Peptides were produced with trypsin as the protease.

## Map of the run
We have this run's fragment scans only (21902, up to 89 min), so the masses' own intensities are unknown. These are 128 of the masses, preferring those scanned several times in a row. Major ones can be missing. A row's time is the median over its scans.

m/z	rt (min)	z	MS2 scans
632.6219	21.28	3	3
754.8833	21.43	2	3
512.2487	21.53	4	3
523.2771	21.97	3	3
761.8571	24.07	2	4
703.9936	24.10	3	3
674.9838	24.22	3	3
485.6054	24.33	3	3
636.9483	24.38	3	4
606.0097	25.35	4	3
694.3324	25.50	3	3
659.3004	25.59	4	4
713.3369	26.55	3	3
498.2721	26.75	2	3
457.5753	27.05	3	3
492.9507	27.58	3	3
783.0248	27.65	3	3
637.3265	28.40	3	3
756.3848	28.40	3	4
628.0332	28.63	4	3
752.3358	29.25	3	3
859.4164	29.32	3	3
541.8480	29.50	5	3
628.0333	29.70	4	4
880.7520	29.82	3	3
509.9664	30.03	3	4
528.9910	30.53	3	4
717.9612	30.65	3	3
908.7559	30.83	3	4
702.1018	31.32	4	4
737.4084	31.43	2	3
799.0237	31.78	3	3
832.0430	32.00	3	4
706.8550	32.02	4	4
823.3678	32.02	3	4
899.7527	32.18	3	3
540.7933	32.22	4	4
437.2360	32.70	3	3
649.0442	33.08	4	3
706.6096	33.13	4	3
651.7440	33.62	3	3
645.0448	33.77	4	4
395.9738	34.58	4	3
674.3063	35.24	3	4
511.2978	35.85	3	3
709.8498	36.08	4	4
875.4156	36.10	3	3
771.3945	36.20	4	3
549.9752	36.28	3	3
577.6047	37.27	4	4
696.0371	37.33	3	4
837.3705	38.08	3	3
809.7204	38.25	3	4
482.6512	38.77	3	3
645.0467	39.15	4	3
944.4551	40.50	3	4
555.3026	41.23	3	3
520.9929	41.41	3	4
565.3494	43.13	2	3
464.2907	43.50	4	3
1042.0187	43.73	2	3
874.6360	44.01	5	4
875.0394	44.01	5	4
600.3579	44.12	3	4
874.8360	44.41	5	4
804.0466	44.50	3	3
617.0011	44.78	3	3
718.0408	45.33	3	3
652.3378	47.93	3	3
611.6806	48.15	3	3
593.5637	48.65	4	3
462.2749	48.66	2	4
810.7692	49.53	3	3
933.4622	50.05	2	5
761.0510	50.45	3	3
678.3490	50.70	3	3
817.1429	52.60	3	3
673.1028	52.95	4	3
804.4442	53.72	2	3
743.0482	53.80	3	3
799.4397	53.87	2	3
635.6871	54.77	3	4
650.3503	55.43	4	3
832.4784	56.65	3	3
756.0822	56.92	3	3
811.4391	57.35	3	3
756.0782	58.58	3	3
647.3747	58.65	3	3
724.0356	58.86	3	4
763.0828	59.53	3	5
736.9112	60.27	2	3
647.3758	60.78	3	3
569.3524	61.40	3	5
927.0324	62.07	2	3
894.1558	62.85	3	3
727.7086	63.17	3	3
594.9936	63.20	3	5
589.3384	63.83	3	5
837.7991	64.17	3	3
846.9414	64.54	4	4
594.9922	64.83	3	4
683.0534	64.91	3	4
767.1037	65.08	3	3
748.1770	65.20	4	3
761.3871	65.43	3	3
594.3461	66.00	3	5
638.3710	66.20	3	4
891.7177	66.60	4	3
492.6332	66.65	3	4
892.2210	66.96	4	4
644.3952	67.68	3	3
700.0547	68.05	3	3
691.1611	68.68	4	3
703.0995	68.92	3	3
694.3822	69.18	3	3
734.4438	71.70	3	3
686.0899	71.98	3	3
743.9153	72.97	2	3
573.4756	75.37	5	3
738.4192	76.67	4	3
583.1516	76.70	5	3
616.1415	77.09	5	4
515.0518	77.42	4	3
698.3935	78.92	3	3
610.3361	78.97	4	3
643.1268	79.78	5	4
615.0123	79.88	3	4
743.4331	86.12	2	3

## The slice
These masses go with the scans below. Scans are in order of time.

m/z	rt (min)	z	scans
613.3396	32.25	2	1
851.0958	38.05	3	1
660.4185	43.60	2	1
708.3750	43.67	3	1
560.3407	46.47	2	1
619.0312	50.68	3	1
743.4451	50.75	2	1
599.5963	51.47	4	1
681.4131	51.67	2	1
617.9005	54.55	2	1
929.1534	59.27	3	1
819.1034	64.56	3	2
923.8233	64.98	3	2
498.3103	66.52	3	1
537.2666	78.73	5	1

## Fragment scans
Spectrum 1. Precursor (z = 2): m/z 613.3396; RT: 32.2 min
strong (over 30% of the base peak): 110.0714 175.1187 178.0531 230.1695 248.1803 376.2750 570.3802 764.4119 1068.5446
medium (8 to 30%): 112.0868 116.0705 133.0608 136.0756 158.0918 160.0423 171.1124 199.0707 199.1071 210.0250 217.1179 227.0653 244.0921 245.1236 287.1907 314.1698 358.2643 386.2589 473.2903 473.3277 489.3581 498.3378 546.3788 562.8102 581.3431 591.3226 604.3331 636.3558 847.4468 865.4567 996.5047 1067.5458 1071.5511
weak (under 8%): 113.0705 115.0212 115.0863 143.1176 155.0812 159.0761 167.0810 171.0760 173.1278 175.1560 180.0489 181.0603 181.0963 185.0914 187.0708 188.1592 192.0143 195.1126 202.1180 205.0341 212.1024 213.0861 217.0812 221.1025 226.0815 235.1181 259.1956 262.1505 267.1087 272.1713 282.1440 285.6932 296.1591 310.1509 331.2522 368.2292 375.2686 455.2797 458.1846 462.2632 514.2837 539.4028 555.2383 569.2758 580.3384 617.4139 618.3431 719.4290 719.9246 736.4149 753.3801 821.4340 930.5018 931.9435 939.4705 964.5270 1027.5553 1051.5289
Putative IDs:
#1 [TMT6plex]-GVSYQTVSR: secure, 99%
Explained peaks: {"175.1187": "y1", "262.1505": "y2", "462.2632": "y4", "753.3801": "y6", "287.1907": "b1", "386.2589": "b2", "473.2903": "b3", "636.3558": "b4", "764.4119": "b5", "865.4567": "b6", "964.5270": "b7", "158.0918": "y1-NH3", "245.1236": "y2-NH3", "455.2797": "b3-H2O", "618.3431": "b4-H2O", "847.4468": "b6-H2O", "259.1956": "a1", "358.2643": "a2", "736.4149": "a5", "604.3331": "prec-H2O++", "112.0868": "imm R-NH3", "136.0756": "imm Y", "230.1695": "tag ion"}

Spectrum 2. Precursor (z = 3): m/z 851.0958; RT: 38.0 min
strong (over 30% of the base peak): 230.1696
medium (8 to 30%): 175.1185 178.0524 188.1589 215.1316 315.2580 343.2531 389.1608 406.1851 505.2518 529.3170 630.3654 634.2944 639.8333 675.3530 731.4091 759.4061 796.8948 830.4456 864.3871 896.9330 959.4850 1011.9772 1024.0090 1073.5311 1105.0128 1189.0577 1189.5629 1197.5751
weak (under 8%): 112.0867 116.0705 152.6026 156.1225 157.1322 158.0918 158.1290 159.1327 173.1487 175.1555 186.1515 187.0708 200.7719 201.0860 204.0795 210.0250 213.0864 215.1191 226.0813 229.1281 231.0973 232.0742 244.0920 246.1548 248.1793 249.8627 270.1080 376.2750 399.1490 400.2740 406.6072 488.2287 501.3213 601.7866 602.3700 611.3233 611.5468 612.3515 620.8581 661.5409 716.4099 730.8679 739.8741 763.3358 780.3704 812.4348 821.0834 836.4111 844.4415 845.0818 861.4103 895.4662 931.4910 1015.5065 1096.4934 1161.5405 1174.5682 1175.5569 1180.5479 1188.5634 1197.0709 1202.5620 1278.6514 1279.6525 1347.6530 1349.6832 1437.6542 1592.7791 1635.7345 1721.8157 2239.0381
Putative IDs:
#1 [TMT6plex]-IGETEAENEAGK[TMT6plex]TEEVC[Carbamidomethyl]AR: secure, 99%
Explained peaks: {"175.1185": "y1", "246.1548": "y2", "406.1851": "y3", "505.2518": "y4", "634.2944": "y5", "763.3358": "y6", "864.3871": "y7", "611.3233": "y8++", "1278.6514": "y9", "639.8333": "y9++", "1349.6832": "y10", "675.3530": "y10++", "739.8741": "y11++", "1592.7791": "y12", "796.8948": "y12++", "1721.8157": "y13", "861.4103": "y13++", "896.9330": "y14++", "1011.9772": "y16++", "1105.0128": "y18++", "343.2531": "b1", "400.2740": "b2", "529.3170": "b3", "630.3654": "b4", "759.4061": "b5", "830.4456": "b6", "959.4850": "b7", "1073.5311": "b8", "1202.5620": "b9", "844.4415": "b12++", "1024.0090": "b15++", "158.0918": "y1-NH3", "229.1281": "y2-NH3", "389.1608": "y3-NH3", "488.2287": "y4-NH3", "730.8679": "y11-H2O++", "1096.4934": "y18-NH3++", "612.3515": "b4-H2O", "812.4348": "b6-H2O", "1015.5065": "b15-NH3++", "315.2580": "a1", "501.3213": "a3", "602.3700": "a4", "731.4091": "a5", "931.4910": "a7", "1174.5682": "a9", "845.0818": "prec-H2O+++", "187.0708": "int. GE", "201.0860": "int. EA", "204.0795": "int. C[Carbamidomethyl]A-CO", "213.0864": "int. ET-H2O", "226.0813": "int. EN-H2O", "231.0973": "int. ET", "232.0742": "int. C[Carbamidomethyl]A", "244.0920": "int. EN", "112.0867": "imm R-NH3", "230.1696": "tag ion", "1279.6525": "y9 isotope"}

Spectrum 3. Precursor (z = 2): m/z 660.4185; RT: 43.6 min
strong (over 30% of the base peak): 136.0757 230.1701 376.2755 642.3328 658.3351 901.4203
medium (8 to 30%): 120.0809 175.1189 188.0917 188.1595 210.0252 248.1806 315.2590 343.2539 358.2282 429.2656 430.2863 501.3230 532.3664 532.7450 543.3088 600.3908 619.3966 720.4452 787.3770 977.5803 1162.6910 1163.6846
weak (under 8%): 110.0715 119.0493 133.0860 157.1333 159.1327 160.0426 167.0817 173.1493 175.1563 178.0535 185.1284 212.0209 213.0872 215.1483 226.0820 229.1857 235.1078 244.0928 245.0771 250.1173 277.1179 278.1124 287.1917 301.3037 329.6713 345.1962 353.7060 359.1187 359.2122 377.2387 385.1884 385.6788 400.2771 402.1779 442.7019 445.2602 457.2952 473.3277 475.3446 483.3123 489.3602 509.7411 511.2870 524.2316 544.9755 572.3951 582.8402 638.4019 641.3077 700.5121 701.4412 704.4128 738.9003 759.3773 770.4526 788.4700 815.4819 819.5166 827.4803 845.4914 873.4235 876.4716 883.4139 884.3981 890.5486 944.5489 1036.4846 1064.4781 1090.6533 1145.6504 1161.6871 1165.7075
Putative IDs:
#1 [TMT6plex]-ISAVTSGVK[TMT6plex]: uncertain, 50%
#2 [TMT6plex]-LSAVTSGVK[TMT6plex]: uncertain, 50%
These differ only by I and L, which have the same mass.
Explained peaks, taking the likeliest candidate: {"376.2755": "y1", "475.3446": "y2", "532.3664": "y3", "619.3966": "y4", "720.4452": "y5", "819.5166": "y6", "890.5486": "y7", "977.5803": "y8", "343.2539": "b1", "430.2863": "b2", "501.3230": "b3", "600.3908": "b4", "701.4412": "b5", "788.4700": "b6", "845.4914": "b7", "483.3123": "b3-H2O", "827.4803": "b7-H2O", "315.2590": "a1", "473.3277": "a3", "572.3951": "a4", "230.1701": "tag ion"}

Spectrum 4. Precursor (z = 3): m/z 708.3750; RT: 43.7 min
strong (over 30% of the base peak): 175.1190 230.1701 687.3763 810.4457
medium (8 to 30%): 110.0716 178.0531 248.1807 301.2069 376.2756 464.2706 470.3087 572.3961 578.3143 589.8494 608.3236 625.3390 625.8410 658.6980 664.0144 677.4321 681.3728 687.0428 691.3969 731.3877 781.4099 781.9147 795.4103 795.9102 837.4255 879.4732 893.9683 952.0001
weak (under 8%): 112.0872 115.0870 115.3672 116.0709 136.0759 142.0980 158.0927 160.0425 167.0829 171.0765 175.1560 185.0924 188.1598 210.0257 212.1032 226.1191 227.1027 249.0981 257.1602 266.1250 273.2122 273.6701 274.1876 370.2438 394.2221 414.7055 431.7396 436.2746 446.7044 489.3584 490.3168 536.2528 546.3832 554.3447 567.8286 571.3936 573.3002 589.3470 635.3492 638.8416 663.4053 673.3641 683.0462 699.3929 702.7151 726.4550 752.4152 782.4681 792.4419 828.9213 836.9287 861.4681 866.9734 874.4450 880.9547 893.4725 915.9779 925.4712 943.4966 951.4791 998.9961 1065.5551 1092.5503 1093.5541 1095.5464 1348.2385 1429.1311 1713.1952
Putative IDs:
#1 [TMT6plex]-AYNLTSVRDPNEM[Oxidation]LVR: secure, 99%
Explained peaks: {"175.1190": "y1", "274.1876": "y2", "874.4450": "y7", "301.2069": "b1", "464.2706": "b2", "578.3143": "b3", "691.3969": "b4", "792.4419": "b5", "879.4732": "b6", "567.8286": "b8++", "625.3390": "b9++", "795.4103": "b12++", "925.4712": "b14++", "158.0927": "y1-NH3", "257.1602": "y2-NH3", "370.2438": "y3-NH3", "470.3087": "y4-CH4SO", "810.4457": "y7-CH4SO", "861.4681": "b6-H2O", "273.2122": "a1", "436.2746": "a2", "663.4053": "a4", "687.0428": "prec-CH4SO+++", "112.0872": "imm R-NH3", "136.0759": "imm Y", "230.1701": "tag ion", "625.8410": "b9++ isotope"}

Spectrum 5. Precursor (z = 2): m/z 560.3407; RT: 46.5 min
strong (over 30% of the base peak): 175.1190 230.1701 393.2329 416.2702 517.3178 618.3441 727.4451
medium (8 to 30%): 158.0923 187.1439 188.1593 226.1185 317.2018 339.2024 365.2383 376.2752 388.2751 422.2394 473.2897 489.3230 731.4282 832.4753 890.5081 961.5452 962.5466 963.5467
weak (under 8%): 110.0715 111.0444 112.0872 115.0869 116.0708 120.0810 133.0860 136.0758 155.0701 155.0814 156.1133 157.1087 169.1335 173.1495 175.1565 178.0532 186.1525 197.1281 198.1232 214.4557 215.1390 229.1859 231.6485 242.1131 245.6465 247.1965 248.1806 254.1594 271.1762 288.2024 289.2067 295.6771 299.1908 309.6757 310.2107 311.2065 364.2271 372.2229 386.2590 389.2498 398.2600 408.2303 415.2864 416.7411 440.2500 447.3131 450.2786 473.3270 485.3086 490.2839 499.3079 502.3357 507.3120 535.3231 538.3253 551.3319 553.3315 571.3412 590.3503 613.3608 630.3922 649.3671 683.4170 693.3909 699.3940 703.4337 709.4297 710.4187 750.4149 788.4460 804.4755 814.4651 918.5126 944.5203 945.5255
Putative IDs:
#1 [TMT6plex]-YPQLTIR: secure, 99%
Explained peaks: {"175.1190": "y1", "288.2024": "y2", "389.2498": "y3", "502.3357": "y4", "630.3922": "y5", "727.4451": "y6", "364.2271": "y6++", "393.2329": "b1", "490.2839": "b2", "618.3441": "b3", "731.4282": "b4", "832.4753": "b5", "157.1087": "y1-H2O", "158.0923": "y1-NH3", "271.1762": "y2-NH3", "372.2229": "y3-NH3", "485.3086": "y4-NH3", "613.3608": "y5-NH3", "709.4297": "y6-H2O", "710.4187": "y6-NH3", "814.4651": "b5-H2O", "365.2383": "a1", "590.3503": "a3", "703.4337": "a4", "804.4755": "a5", "551.3319": "prec-H2O++", "339.2024": "int. PQL", "440.2500": "int. PQLT", "553.3315": "int. PQLTI", "112.0872": "imm R-NH3", "136.0758": "imm Y", "230.1701": "tag ion"}

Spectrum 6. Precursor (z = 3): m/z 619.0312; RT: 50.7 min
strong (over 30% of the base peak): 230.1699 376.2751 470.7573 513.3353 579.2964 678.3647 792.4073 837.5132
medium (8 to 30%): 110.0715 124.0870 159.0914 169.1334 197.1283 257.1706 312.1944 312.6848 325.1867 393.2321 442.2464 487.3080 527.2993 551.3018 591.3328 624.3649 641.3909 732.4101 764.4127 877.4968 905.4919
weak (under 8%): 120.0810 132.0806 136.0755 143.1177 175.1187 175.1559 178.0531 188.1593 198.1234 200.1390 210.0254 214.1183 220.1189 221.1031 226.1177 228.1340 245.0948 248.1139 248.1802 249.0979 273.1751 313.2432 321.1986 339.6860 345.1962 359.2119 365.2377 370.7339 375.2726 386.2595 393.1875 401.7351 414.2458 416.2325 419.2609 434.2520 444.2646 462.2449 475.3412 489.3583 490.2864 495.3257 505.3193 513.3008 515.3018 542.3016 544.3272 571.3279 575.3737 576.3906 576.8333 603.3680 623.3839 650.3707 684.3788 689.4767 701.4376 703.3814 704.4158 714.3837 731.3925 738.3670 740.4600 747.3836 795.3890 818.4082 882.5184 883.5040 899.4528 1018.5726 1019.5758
Putative IDs:
#1 [TMT6plex]-EGYVNLLPVQHK[TMT6plex]: secure, 99%
Explained peaks: {"376.2751": "y1", "513.3353": "y2", "257.1706": "y2++", "641.3909": "y3", "321.1986": "y3++", "740.4600": "y4", "370.7339": "y4++", "837.5132": "y5", "419.2609": "y5++", "359.2119": "b1", "416.2325": "b2", "579.2964": "b3", "678.3647": "b4", "792.4073": "b5", "905.4919": "b6", "1018.5726": "b7", "495.3257": "y2-H2O", "623.3839": "y3-H2O", "624.3649": "y3-NH3", "312.6848": "y3-NH3++", "551.3018": "a3", "650.3707": "a4", "764.4127": "a5", "877.4968": "a6", "169.1334": "int. PV-CO", "197.1283": "int. PV", "200.1390": "int. NL-CO", "214.1183": "int. VN", "228.1340": "int. NL", "325.1867": "int. PVQ", "462.2449": "int. PVQH", "110.0715": "imm H", "136.0755": "imm Y", "230.1699": "tag ion", "1019.5758": "b7 isotope"}

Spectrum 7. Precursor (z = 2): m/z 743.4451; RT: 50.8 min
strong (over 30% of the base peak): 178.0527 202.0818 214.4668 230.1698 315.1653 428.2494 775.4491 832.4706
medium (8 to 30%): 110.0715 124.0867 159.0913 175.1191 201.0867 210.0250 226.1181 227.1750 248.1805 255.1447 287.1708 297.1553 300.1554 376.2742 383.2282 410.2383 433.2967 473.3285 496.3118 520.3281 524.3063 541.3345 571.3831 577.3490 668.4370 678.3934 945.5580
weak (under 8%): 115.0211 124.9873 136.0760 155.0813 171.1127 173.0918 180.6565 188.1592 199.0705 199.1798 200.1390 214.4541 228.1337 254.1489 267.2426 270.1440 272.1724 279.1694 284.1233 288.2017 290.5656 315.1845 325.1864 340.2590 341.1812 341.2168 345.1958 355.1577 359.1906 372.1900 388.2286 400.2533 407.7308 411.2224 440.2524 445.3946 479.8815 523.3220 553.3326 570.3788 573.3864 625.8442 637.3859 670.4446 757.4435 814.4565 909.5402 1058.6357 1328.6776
Putative IDs:
#1 SNILLIGPTGSGK[TMT6plex]: secure, 98%
Explained peaks: {"376.2742": "y1", "433.2967": "y2", "520.3281": "y3", "577.3490": "y4", "678.3934": "y5", "775.4491": "y6", "388.2286": "y6++", "832.4706": "y7", "945.5580": "y8", "1058.6357": "y9", "202.0818": "b2", "315.1653": "b3", "428.2494": "b4", "541.3345": "b5", "909.5402": "b9", "757.4435": "y6-H2O", "814.4565": "y7-H2O", "407.7308": "y7-H2O++", "297.1553": "b3-H2O", "410.2383": "b4-H2O", "411.2224": "b4-NH3", "523.3220": "b5-H2O", "524.3063": "b5-NH3", "637.3859": "b6-NH3", "287.1708": "a3", "400.2533": "a4", "155.0813": "int. GP", "171.1127": "int. IG", "199.1798": "int. IL-CO", "200.1390": "int. NI-CO", "227.1750": "int. IL", "228.1337": "int. NI", "340.2590": "int. ILL", "341.2168": "int. NIL", "230.1698": "tag ion"}

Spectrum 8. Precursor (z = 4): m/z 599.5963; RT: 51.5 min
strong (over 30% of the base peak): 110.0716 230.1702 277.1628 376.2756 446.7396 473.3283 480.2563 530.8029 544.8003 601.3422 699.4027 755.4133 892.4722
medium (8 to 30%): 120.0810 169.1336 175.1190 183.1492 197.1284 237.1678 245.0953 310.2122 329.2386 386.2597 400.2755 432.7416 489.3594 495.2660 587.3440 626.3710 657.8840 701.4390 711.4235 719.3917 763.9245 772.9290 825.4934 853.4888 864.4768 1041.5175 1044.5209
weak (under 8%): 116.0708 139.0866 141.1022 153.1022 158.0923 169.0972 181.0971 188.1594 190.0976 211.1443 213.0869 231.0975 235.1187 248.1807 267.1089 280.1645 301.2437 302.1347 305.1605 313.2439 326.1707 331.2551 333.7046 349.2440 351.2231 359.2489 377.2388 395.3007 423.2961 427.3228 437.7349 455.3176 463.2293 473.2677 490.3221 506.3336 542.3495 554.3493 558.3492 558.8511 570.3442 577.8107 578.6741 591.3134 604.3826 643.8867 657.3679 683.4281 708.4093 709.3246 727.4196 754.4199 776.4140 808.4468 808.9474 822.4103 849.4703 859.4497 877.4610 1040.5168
Putative IDs:
#1 [TMT6plex]-VAPEEHPVLLTEAPLN[Ammonia-loss]PK[TMT6plex]: favoured, 75%
Explained peaks: {"376.2756": "y1", "473.3283": "y2", "237.1678": "y2++", "570.3442": "y3", "683.4281": "y4", "329.2386": "b1", "400.2755": "b2", "626.3710": "b4", "755.4133": "b5", "892.4722": "b6", "446.7396": "b6++", "495.2660": "b7++", "544.8003": "b8++", "601.3422": "b9++", "657.8840": "b10++", "708.4093": "b11++", "772.9290": "b12++", "808.4468": "b13++", "359.2489": "y1-NH3", "455.3176": "y2-H2O", "277.1628": "y3-NH3++", "333.7046": "y4-NH3++", "437.7349": "b6-H2O++", "699.4027": "b11-H2O++", "763.9245": "b12-H2O++", "301.2437": "a1", "727.4196": "a5", "864.4768": "a6", "141.1022": "int. AP-CO", "169.0972": "int. AP", "169.1336": "int. PV-CO", "183.1492": "int. PL-CO", "197.1284": "int. PV", "211.1443": "int. PL", "213.0869": "int. TE-H2O", "231.0975": "int. TE", "235.1187": "int. HP", "267.1089": "int. EH", "302.1347": "int. TEA", "310.2122": "int. PVL", "423.2961": "int. PVLL", "463.2293": "int. EHPV", "110.0716": "imm H", "230.1702": "tag ion", "808.9474": "b13++ isotope"}

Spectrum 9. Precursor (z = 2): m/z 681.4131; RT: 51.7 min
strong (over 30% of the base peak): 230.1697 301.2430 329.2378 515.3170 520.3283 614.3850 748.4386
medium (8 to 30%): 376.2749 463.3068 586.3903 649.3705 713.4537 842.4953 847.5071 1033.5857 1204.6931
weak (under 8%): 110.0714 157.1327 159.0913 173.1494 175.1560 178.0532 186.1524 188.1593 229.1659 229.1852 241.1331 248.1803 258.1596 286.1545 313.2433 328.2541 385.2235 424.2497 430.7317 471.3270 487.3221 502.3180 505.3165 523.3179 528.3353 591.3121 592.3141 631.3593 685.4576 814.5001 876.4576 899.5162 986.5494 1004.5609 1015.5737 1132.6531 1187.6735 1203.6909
Putative IDs:
#1 [TMT6plex]-VWVVEGSK[TMT6plex]: secure, 99%
Explained peaks: {"376.2749": "y1", "463.3068": "y2", "520.3283": "y3", "649.3705": "y4", "748.4386": "y5", "847.5071": "y6", "1033.5857": "y7", "329.2378": "b1", "515.3170": "b2", "614.3850": "b3", "713.4537": "b4", "842.4953": "b5", "899.5162": "b6", "986.5494": "b7", "502.3180": "y3-H2O", "631.3593": "y4-H2O", "1015.5737": "y7-H2O", "301.2430": "a1", "487.3221": "a2", "586.3903": "a3", "685.4576": "a4", "814.5001": "a5", "258.1596": "int. WV-CO", "286.1545": "int. WV", "385.2235": "int. WVV", "159.0913": "imm W", "230.1697": "tag ion"}

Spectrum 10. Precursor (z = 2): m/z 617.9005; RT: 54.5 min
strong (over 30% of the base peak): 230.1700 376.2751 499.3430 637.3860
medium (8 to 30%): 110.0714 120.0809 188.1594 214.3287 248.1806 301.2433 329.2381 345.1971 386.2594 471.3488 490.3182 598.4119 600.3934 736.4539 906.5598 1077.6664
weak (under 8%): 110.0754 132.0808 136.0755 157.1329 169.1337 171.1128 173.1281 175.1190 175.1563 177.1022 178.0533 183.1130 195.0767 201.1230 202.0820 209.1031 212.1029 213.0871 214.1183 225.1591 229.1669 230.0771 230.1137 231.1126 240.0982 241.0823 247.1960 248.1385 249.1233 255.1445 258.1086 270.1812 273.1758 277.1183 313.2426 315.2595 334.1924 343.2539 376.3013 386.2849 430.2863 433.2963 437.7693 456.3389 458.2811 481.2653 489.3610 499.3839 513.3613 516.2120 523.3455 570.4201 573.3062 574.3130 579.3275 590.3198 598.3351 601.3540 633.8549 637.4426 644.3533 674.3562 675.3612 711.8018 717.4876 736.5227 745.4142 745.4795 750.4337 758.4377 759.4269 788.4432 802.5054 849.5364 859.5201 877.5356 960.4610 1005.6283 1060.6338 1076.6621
Putative IDs:
#1 [TMT6plex]-VGIVFGGK[TMT6plex]: secure, 99%
Explained peaks: {"376.2751": "y1", "433.2963": "y2", "490.3182": "y3", "637.3860": "y4", "736.4539": "y5", "849.5364": "y6", "906.5598": "y7", "329.2381": "b1", "386.2594": "b2", "499.3430": "b3", "598.4119": "b4", "745.4795": "b5", "802.5054": "b6", "859.5201": "b7", "301.2433": "a1", "471.3488": "a3", "570.4201": "a4", "717.4876": "a5", "171.1128": "int. GI", "270.1812": "int. GIV", "120.0809": "imm F", "230.1700": "tag ion"}

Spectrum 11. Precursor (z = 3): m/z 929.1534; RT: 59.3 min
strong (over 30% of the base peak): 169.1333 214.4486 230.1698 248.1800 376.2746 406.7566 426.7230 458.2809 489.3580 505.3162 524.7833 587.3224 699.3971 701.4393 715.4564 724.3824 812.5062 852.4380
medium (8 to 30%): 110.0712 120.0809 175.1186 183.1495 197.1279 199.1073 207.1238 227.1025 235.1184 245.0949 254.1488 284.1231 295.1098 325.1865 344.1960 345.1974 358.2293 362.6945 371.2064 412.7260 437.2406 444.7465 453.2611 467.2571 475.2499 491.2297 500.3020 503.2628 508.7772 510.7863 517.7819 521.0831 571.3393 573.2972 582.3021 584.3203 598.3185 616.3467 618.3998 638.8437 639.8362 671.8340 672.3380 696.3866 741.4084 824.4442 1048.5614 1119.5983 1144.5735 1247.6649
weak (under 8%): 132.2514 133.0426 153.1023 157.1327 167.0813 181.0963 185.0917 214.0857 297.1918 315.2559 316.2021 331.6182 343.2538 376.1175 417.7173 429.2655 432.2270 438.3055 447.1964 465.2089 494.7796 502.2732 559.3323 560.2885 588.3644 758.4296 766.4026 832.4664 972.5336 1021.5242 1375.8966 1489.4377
Putative IDs:
#1 [TMT6plex]-LDEHQPVFM[Oxidation]PVGAFC[Carbamidomethyl]PPLEK[TMT6plex]: secure, 99%
Explained peaks: {"376.2746": "y1", "505.3162": "y2", "618.3998": "y3", "715.4564": "y4", "358.2293": "y4++", "812.5062": "y5", "406.7566": "y5++", "972.5336": "y6", "1119.5983": "y7", "1247.6649": "y9", "343.2538": "b1", "458.2809": "b2", "587.3224": "b3", "724.3824": "b4", "362.6945": "b4++", "852.4380": "b5", "426.7230": "b5++", "475.2499": "b6++", "1048.5614": "b7", "524.7833": "b7++", "598.3185": "b8++", "671.8340": "b9++", "417.7173": "b5-H2O++", "315.2559": "a1", "559.3323": "a3", "696.3866": "a4", "824.4442": "a5", "169.1333": "int. PV-CO", "197.1279": "int. PV", "245.0949": "int. M[Oxidation]P", "254.1488": "int. PVG", "295.1098": "int. FM[Oxidation]", "325.1865": "int. QPV", "344.1960": "int. PVF", "437.2406": "int. PPLE", "491.2297": "int. PVFM[Oxidation]", "110.0712": "imm H", "120.0809": "imm F", "133.0426": "imm C(cam)", "230.1698": "tag ion"}

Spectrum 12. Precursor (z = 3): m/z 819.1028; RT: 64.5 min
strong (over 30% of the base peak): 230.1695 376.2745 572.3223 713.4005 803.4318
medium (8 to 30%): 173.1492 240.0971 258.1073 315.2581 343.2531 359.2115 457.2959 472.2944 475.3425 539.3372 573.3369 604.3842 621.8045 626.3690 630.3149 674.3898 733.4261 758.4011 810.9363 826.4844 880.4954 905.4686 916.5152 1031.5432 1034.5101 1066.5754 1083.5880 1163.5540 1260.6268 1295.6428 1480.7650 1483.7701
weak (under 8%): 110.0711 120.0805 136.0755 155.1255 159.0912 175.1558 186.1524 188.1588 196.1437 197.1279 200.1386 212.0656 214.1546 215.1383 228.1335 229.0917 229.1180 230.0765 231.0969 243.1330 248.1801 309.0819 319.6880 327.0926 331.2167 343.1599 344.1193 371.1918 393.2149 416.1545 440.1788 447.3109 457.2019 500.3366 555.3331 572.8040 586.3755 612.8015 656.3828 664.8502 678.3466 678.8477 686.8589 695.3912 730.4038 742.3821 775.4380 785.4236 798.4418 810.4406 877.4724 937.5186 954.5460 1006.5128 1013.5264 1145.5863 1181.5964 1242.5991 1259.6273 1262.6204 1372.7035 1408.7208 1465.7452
Putative IDs:
#1 [TMT6plex]-ELTTEIDNNIEQISSYK[TMT6plex]: secure, 99%
Explained peaks: {"376.2745": "y1", "539.3372": "y2", "626.3690": "y3", "713.4005": "y4", "826.4844": "y5", "954.5460": "y6", "1083.5880": "y7", "359.2115": "b1", "472.2944": "b2", "573.3369": "b3", "674.3898": "b4", "803.4318": "b5", "916.5152": "b6", "1031.5432": "b7", "1145.5863": "b8", "1259.6273": "b9", "1372.7035": "b10", "695.3912": "y4-H2O", "937.5186": "y6-NH3", "555.3331": "b3-H2O", "656.3828": "b4-H2O", "785.4236": "b5-H2O", "1013.5264": "b7-H2O", "1242.5991": "b9-NH3", "331.2167": "a1", "775.4380": "a5", "197.1279": "int. LT-H2O", "200.1386": "int. NI-CO", "215.1383": "int. LT", "228.1335": "int. NI", "229.0917": "int. NN", "229.1180": "int. ID", "230.0765": "int. DN", "231.0969": "int. TE", "240.0971": "int. EQ-H2O", "243.1330": "int. EI", "258.1073": "int. EQ", "343.1599": "int. IDN", "344.1193": "int. DNN", "371.1918": "int. IEQ", "457.2019": "int. IDNN", "136.0755": "imm Y", "230.1695": "tag ion", "1260.6268": "b9 isotope"}

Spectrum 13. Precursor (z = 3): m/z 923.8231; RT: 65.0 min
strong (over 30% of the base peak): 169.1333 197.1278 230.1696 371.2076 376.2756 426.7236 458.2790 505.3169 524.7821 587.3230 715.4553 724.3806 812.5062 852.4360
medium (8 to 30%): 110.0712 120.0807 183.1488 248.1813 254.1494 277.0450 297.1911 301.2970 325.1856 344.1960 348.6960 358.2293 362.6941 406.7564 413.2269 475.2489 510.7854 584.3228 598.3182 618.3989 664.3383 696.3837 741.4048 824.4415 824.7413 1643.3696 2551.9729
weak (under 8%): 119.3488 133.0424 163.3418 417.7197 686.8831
Against scan 11, this peptide measures about 15.99 Da lighter. The peaks in common include that scan's b8++, y1, y2, y3, y4, y4++, y5 and y5++.
Putative IDs:
#1 [TMT6plex]-LDEHQPVFMPVGAFC[Carbamidomethyl]PPLEK[TMT6plex]: secure, 99%
Explained peaks: {"376.2756": "y1", "505.3169": "y2", "618.3989": "y3", "715.4553": "y4", "358.2293": "y4++", "812.5062": "y5", "406.7564": "y5++", "458.2790": "b2", "587.3230": "b3", "724.3806": "b4", "362.6941": "b4++", "852.4360": "b5", "426.7236": "b5++", "475.2489": "b6++", "524.7821": "b7++", "598.3182": "b8++", "417.7197": "b5-H2O++", "696.3837": "a4", "824.4415": "a5", "169.1333": "int. PV-CO", "197.1278": "int. PV", "254.1494": "int. PVG", "325.1856": "int. QPV", "344.1960": "int. PVF", "110.0712": "imm H", "120.0807": "imm F", "133.0424": "imm C(cam)", "230.1696": "tag ion"}

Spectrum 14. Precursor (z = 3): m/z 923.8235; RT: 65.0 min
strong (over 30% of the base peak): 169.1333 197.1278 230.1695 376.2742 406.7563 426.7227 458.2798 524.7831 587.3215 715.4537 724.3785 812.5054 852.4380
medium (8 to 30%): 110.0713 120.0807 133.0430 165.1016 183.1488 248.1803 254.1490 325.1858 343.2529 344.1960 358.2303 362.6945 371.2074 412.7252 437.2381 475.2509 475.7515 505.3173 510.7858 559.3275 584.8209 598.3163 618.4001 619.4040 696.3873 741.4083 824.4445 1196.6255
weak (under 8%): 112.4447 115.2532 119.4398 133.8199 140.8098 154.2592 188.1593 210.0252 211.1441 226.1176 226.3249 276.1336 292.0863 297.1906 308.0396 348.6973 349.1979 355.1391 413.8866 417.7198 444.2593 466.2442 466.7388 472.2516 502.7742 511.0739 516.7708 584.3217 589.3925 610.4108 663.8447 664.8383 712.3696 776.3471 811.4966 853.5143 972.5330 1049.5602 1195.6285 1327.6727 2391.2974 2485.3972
The same precursor as scan 13 and at about the same time. Recurring here: scan 13's b8++, y1, y2, y3, y4, y4++, y5 and y5++.
Putative IDs:
#1 [TMT6plex]-LDEHQPVFMPVGAFC[Carbamidomethyl]PPLEK[TMT6plex]: secure, 99%
Explained peaks: {"376.2742": "y1", "505.3173": "y2", "618.4001": "y3", "715.4537": "y4", "358.2303": "y4++", "812.5054": "y5", "406.7563": "y5++", "972.5330": "y6", "343.2529": "b1", "458.2798": "b2", "587.3215": "b3", "724.3785": "b4", "362.6945": "b4++", "852.4380": "b5", "426.7227": "b5++", "475.2509": "b6++", "524.7831": "b7++", "1195.6285": "b8", "598.3163": "b8++", "712.3696": "b10++", "417.7198": "b5-H2O++", "466.2442": "b6-H2O++", "466.7388": "b6-NH3++", "559.3275": "a3", "696.3873": "a4", "824.4445": "a5", "169.1333": "int. PV-CO", "183.1488": "int. PL-CO", "197.1278": "int. PV", "211.1441": "int. PL", "226.1176": "int. QP", "254.1490": "int. PVG", "276.1336": "int. GAF", "325.1858": "int. QPV", "344.1960": "int. PVF", "437.2381": "int. PPLE", "472.2516": "int. QPVF", "110.0713": "imm H", "120.0807": "imm F", "133.0430": "imm C(cam)", "230.1695": "tag ion", "475.7515": "b6++ isotope"}

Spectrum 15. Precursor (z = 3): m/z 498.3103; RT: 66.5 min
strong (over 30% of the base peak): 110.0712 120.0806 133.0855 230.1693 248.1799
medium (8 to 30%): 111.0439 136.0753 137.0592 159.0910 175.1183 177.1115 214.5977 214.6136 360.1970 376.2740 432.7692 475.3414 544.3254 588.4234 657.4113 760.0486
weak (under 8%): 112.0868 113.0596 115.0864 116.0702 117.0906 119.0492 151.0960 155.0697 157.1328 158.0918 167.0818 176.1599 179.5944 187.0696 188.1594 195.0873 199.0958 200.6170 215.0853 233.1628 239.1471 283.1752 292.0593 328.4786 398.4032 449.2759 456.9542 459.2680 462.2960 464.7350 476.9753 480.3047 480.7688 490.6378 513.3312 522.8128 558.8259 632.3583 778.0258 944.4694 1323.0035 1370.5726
Putative IDs: no confident match

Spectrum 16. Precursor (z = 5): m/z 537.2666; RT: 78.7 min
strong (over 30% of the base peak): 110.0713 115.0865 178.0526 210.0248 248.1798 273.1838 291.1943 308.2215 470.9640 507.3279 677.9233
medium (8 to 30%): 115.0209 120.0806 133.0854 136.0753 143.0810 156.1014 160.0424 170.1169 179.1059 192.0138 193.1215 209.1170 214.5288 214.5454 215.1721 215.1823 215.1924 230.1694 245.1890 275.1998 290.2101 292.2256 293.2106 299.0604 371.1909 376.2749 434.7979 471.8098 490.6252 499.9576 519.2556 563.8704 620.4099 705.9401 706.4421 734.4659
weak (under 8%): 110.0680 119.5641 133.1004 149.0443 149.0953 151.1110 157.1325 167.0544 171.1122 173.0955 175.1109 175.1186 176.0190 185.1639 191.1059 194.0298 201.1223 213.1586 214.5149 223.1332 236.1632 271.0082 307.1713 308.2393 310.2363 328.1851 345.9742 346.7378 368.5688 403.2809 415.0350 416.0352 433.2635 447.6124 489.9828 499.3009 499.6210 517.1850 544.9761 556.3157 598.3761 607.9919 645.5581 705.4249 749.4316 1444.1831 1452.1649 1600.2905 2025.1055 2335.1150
Putative IDs: unknown

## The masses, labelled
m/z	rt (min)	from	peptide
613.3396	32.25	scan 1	[TMT6plex]-GVSYQTVSR
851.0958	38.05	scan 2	[TMT6plex]-IGETEAENEAGK[TMT6plex]TEEVC[Carbamidomethyl]AR
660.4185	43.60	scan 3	[TMT6plex]-ISAVTSGVK[TMT6plex] (I or L uncertain)
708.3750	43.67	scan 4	[TMT6plex]-AYNLTSVRDPNEM[Oxidation]LVR
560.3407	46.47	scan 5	[TMT6plex]-YPQLTIR
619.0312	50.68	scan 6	[TMT6plex]-EGYVNLLPVQHK[TMT6plex]
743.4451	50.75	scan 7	SNILLIGPTGSGK[TMT6plex]
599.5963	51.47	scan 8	[TMT6plex]-VAPEEHPVLLTEAPLN[Ammonia-loss]PK[TMT6plex] (uncertain)
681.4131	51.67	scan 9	[TMT6plex]-VWVVEGSK[TMT6plex]
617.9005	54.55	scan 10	[TMT6plex]-VGIVFGGK[TMT6plex]
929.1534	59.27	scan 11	[TMT6plex]-LDEHQPVFM[Oxidation]PVGAFC[Carbamidomethyl]PPLEK[TMT6plex]
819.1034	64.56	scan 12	[TMT6plex]-ELTTEIDNNIEQISSYK[TMT6plex]
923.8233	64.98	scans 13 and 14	[TMT6plex]-LDEHQPVFMPVGAFC[Carbamidomethyl]PPLEK[TMT6plex]
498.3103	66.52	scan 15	no label
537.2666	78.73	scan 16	no label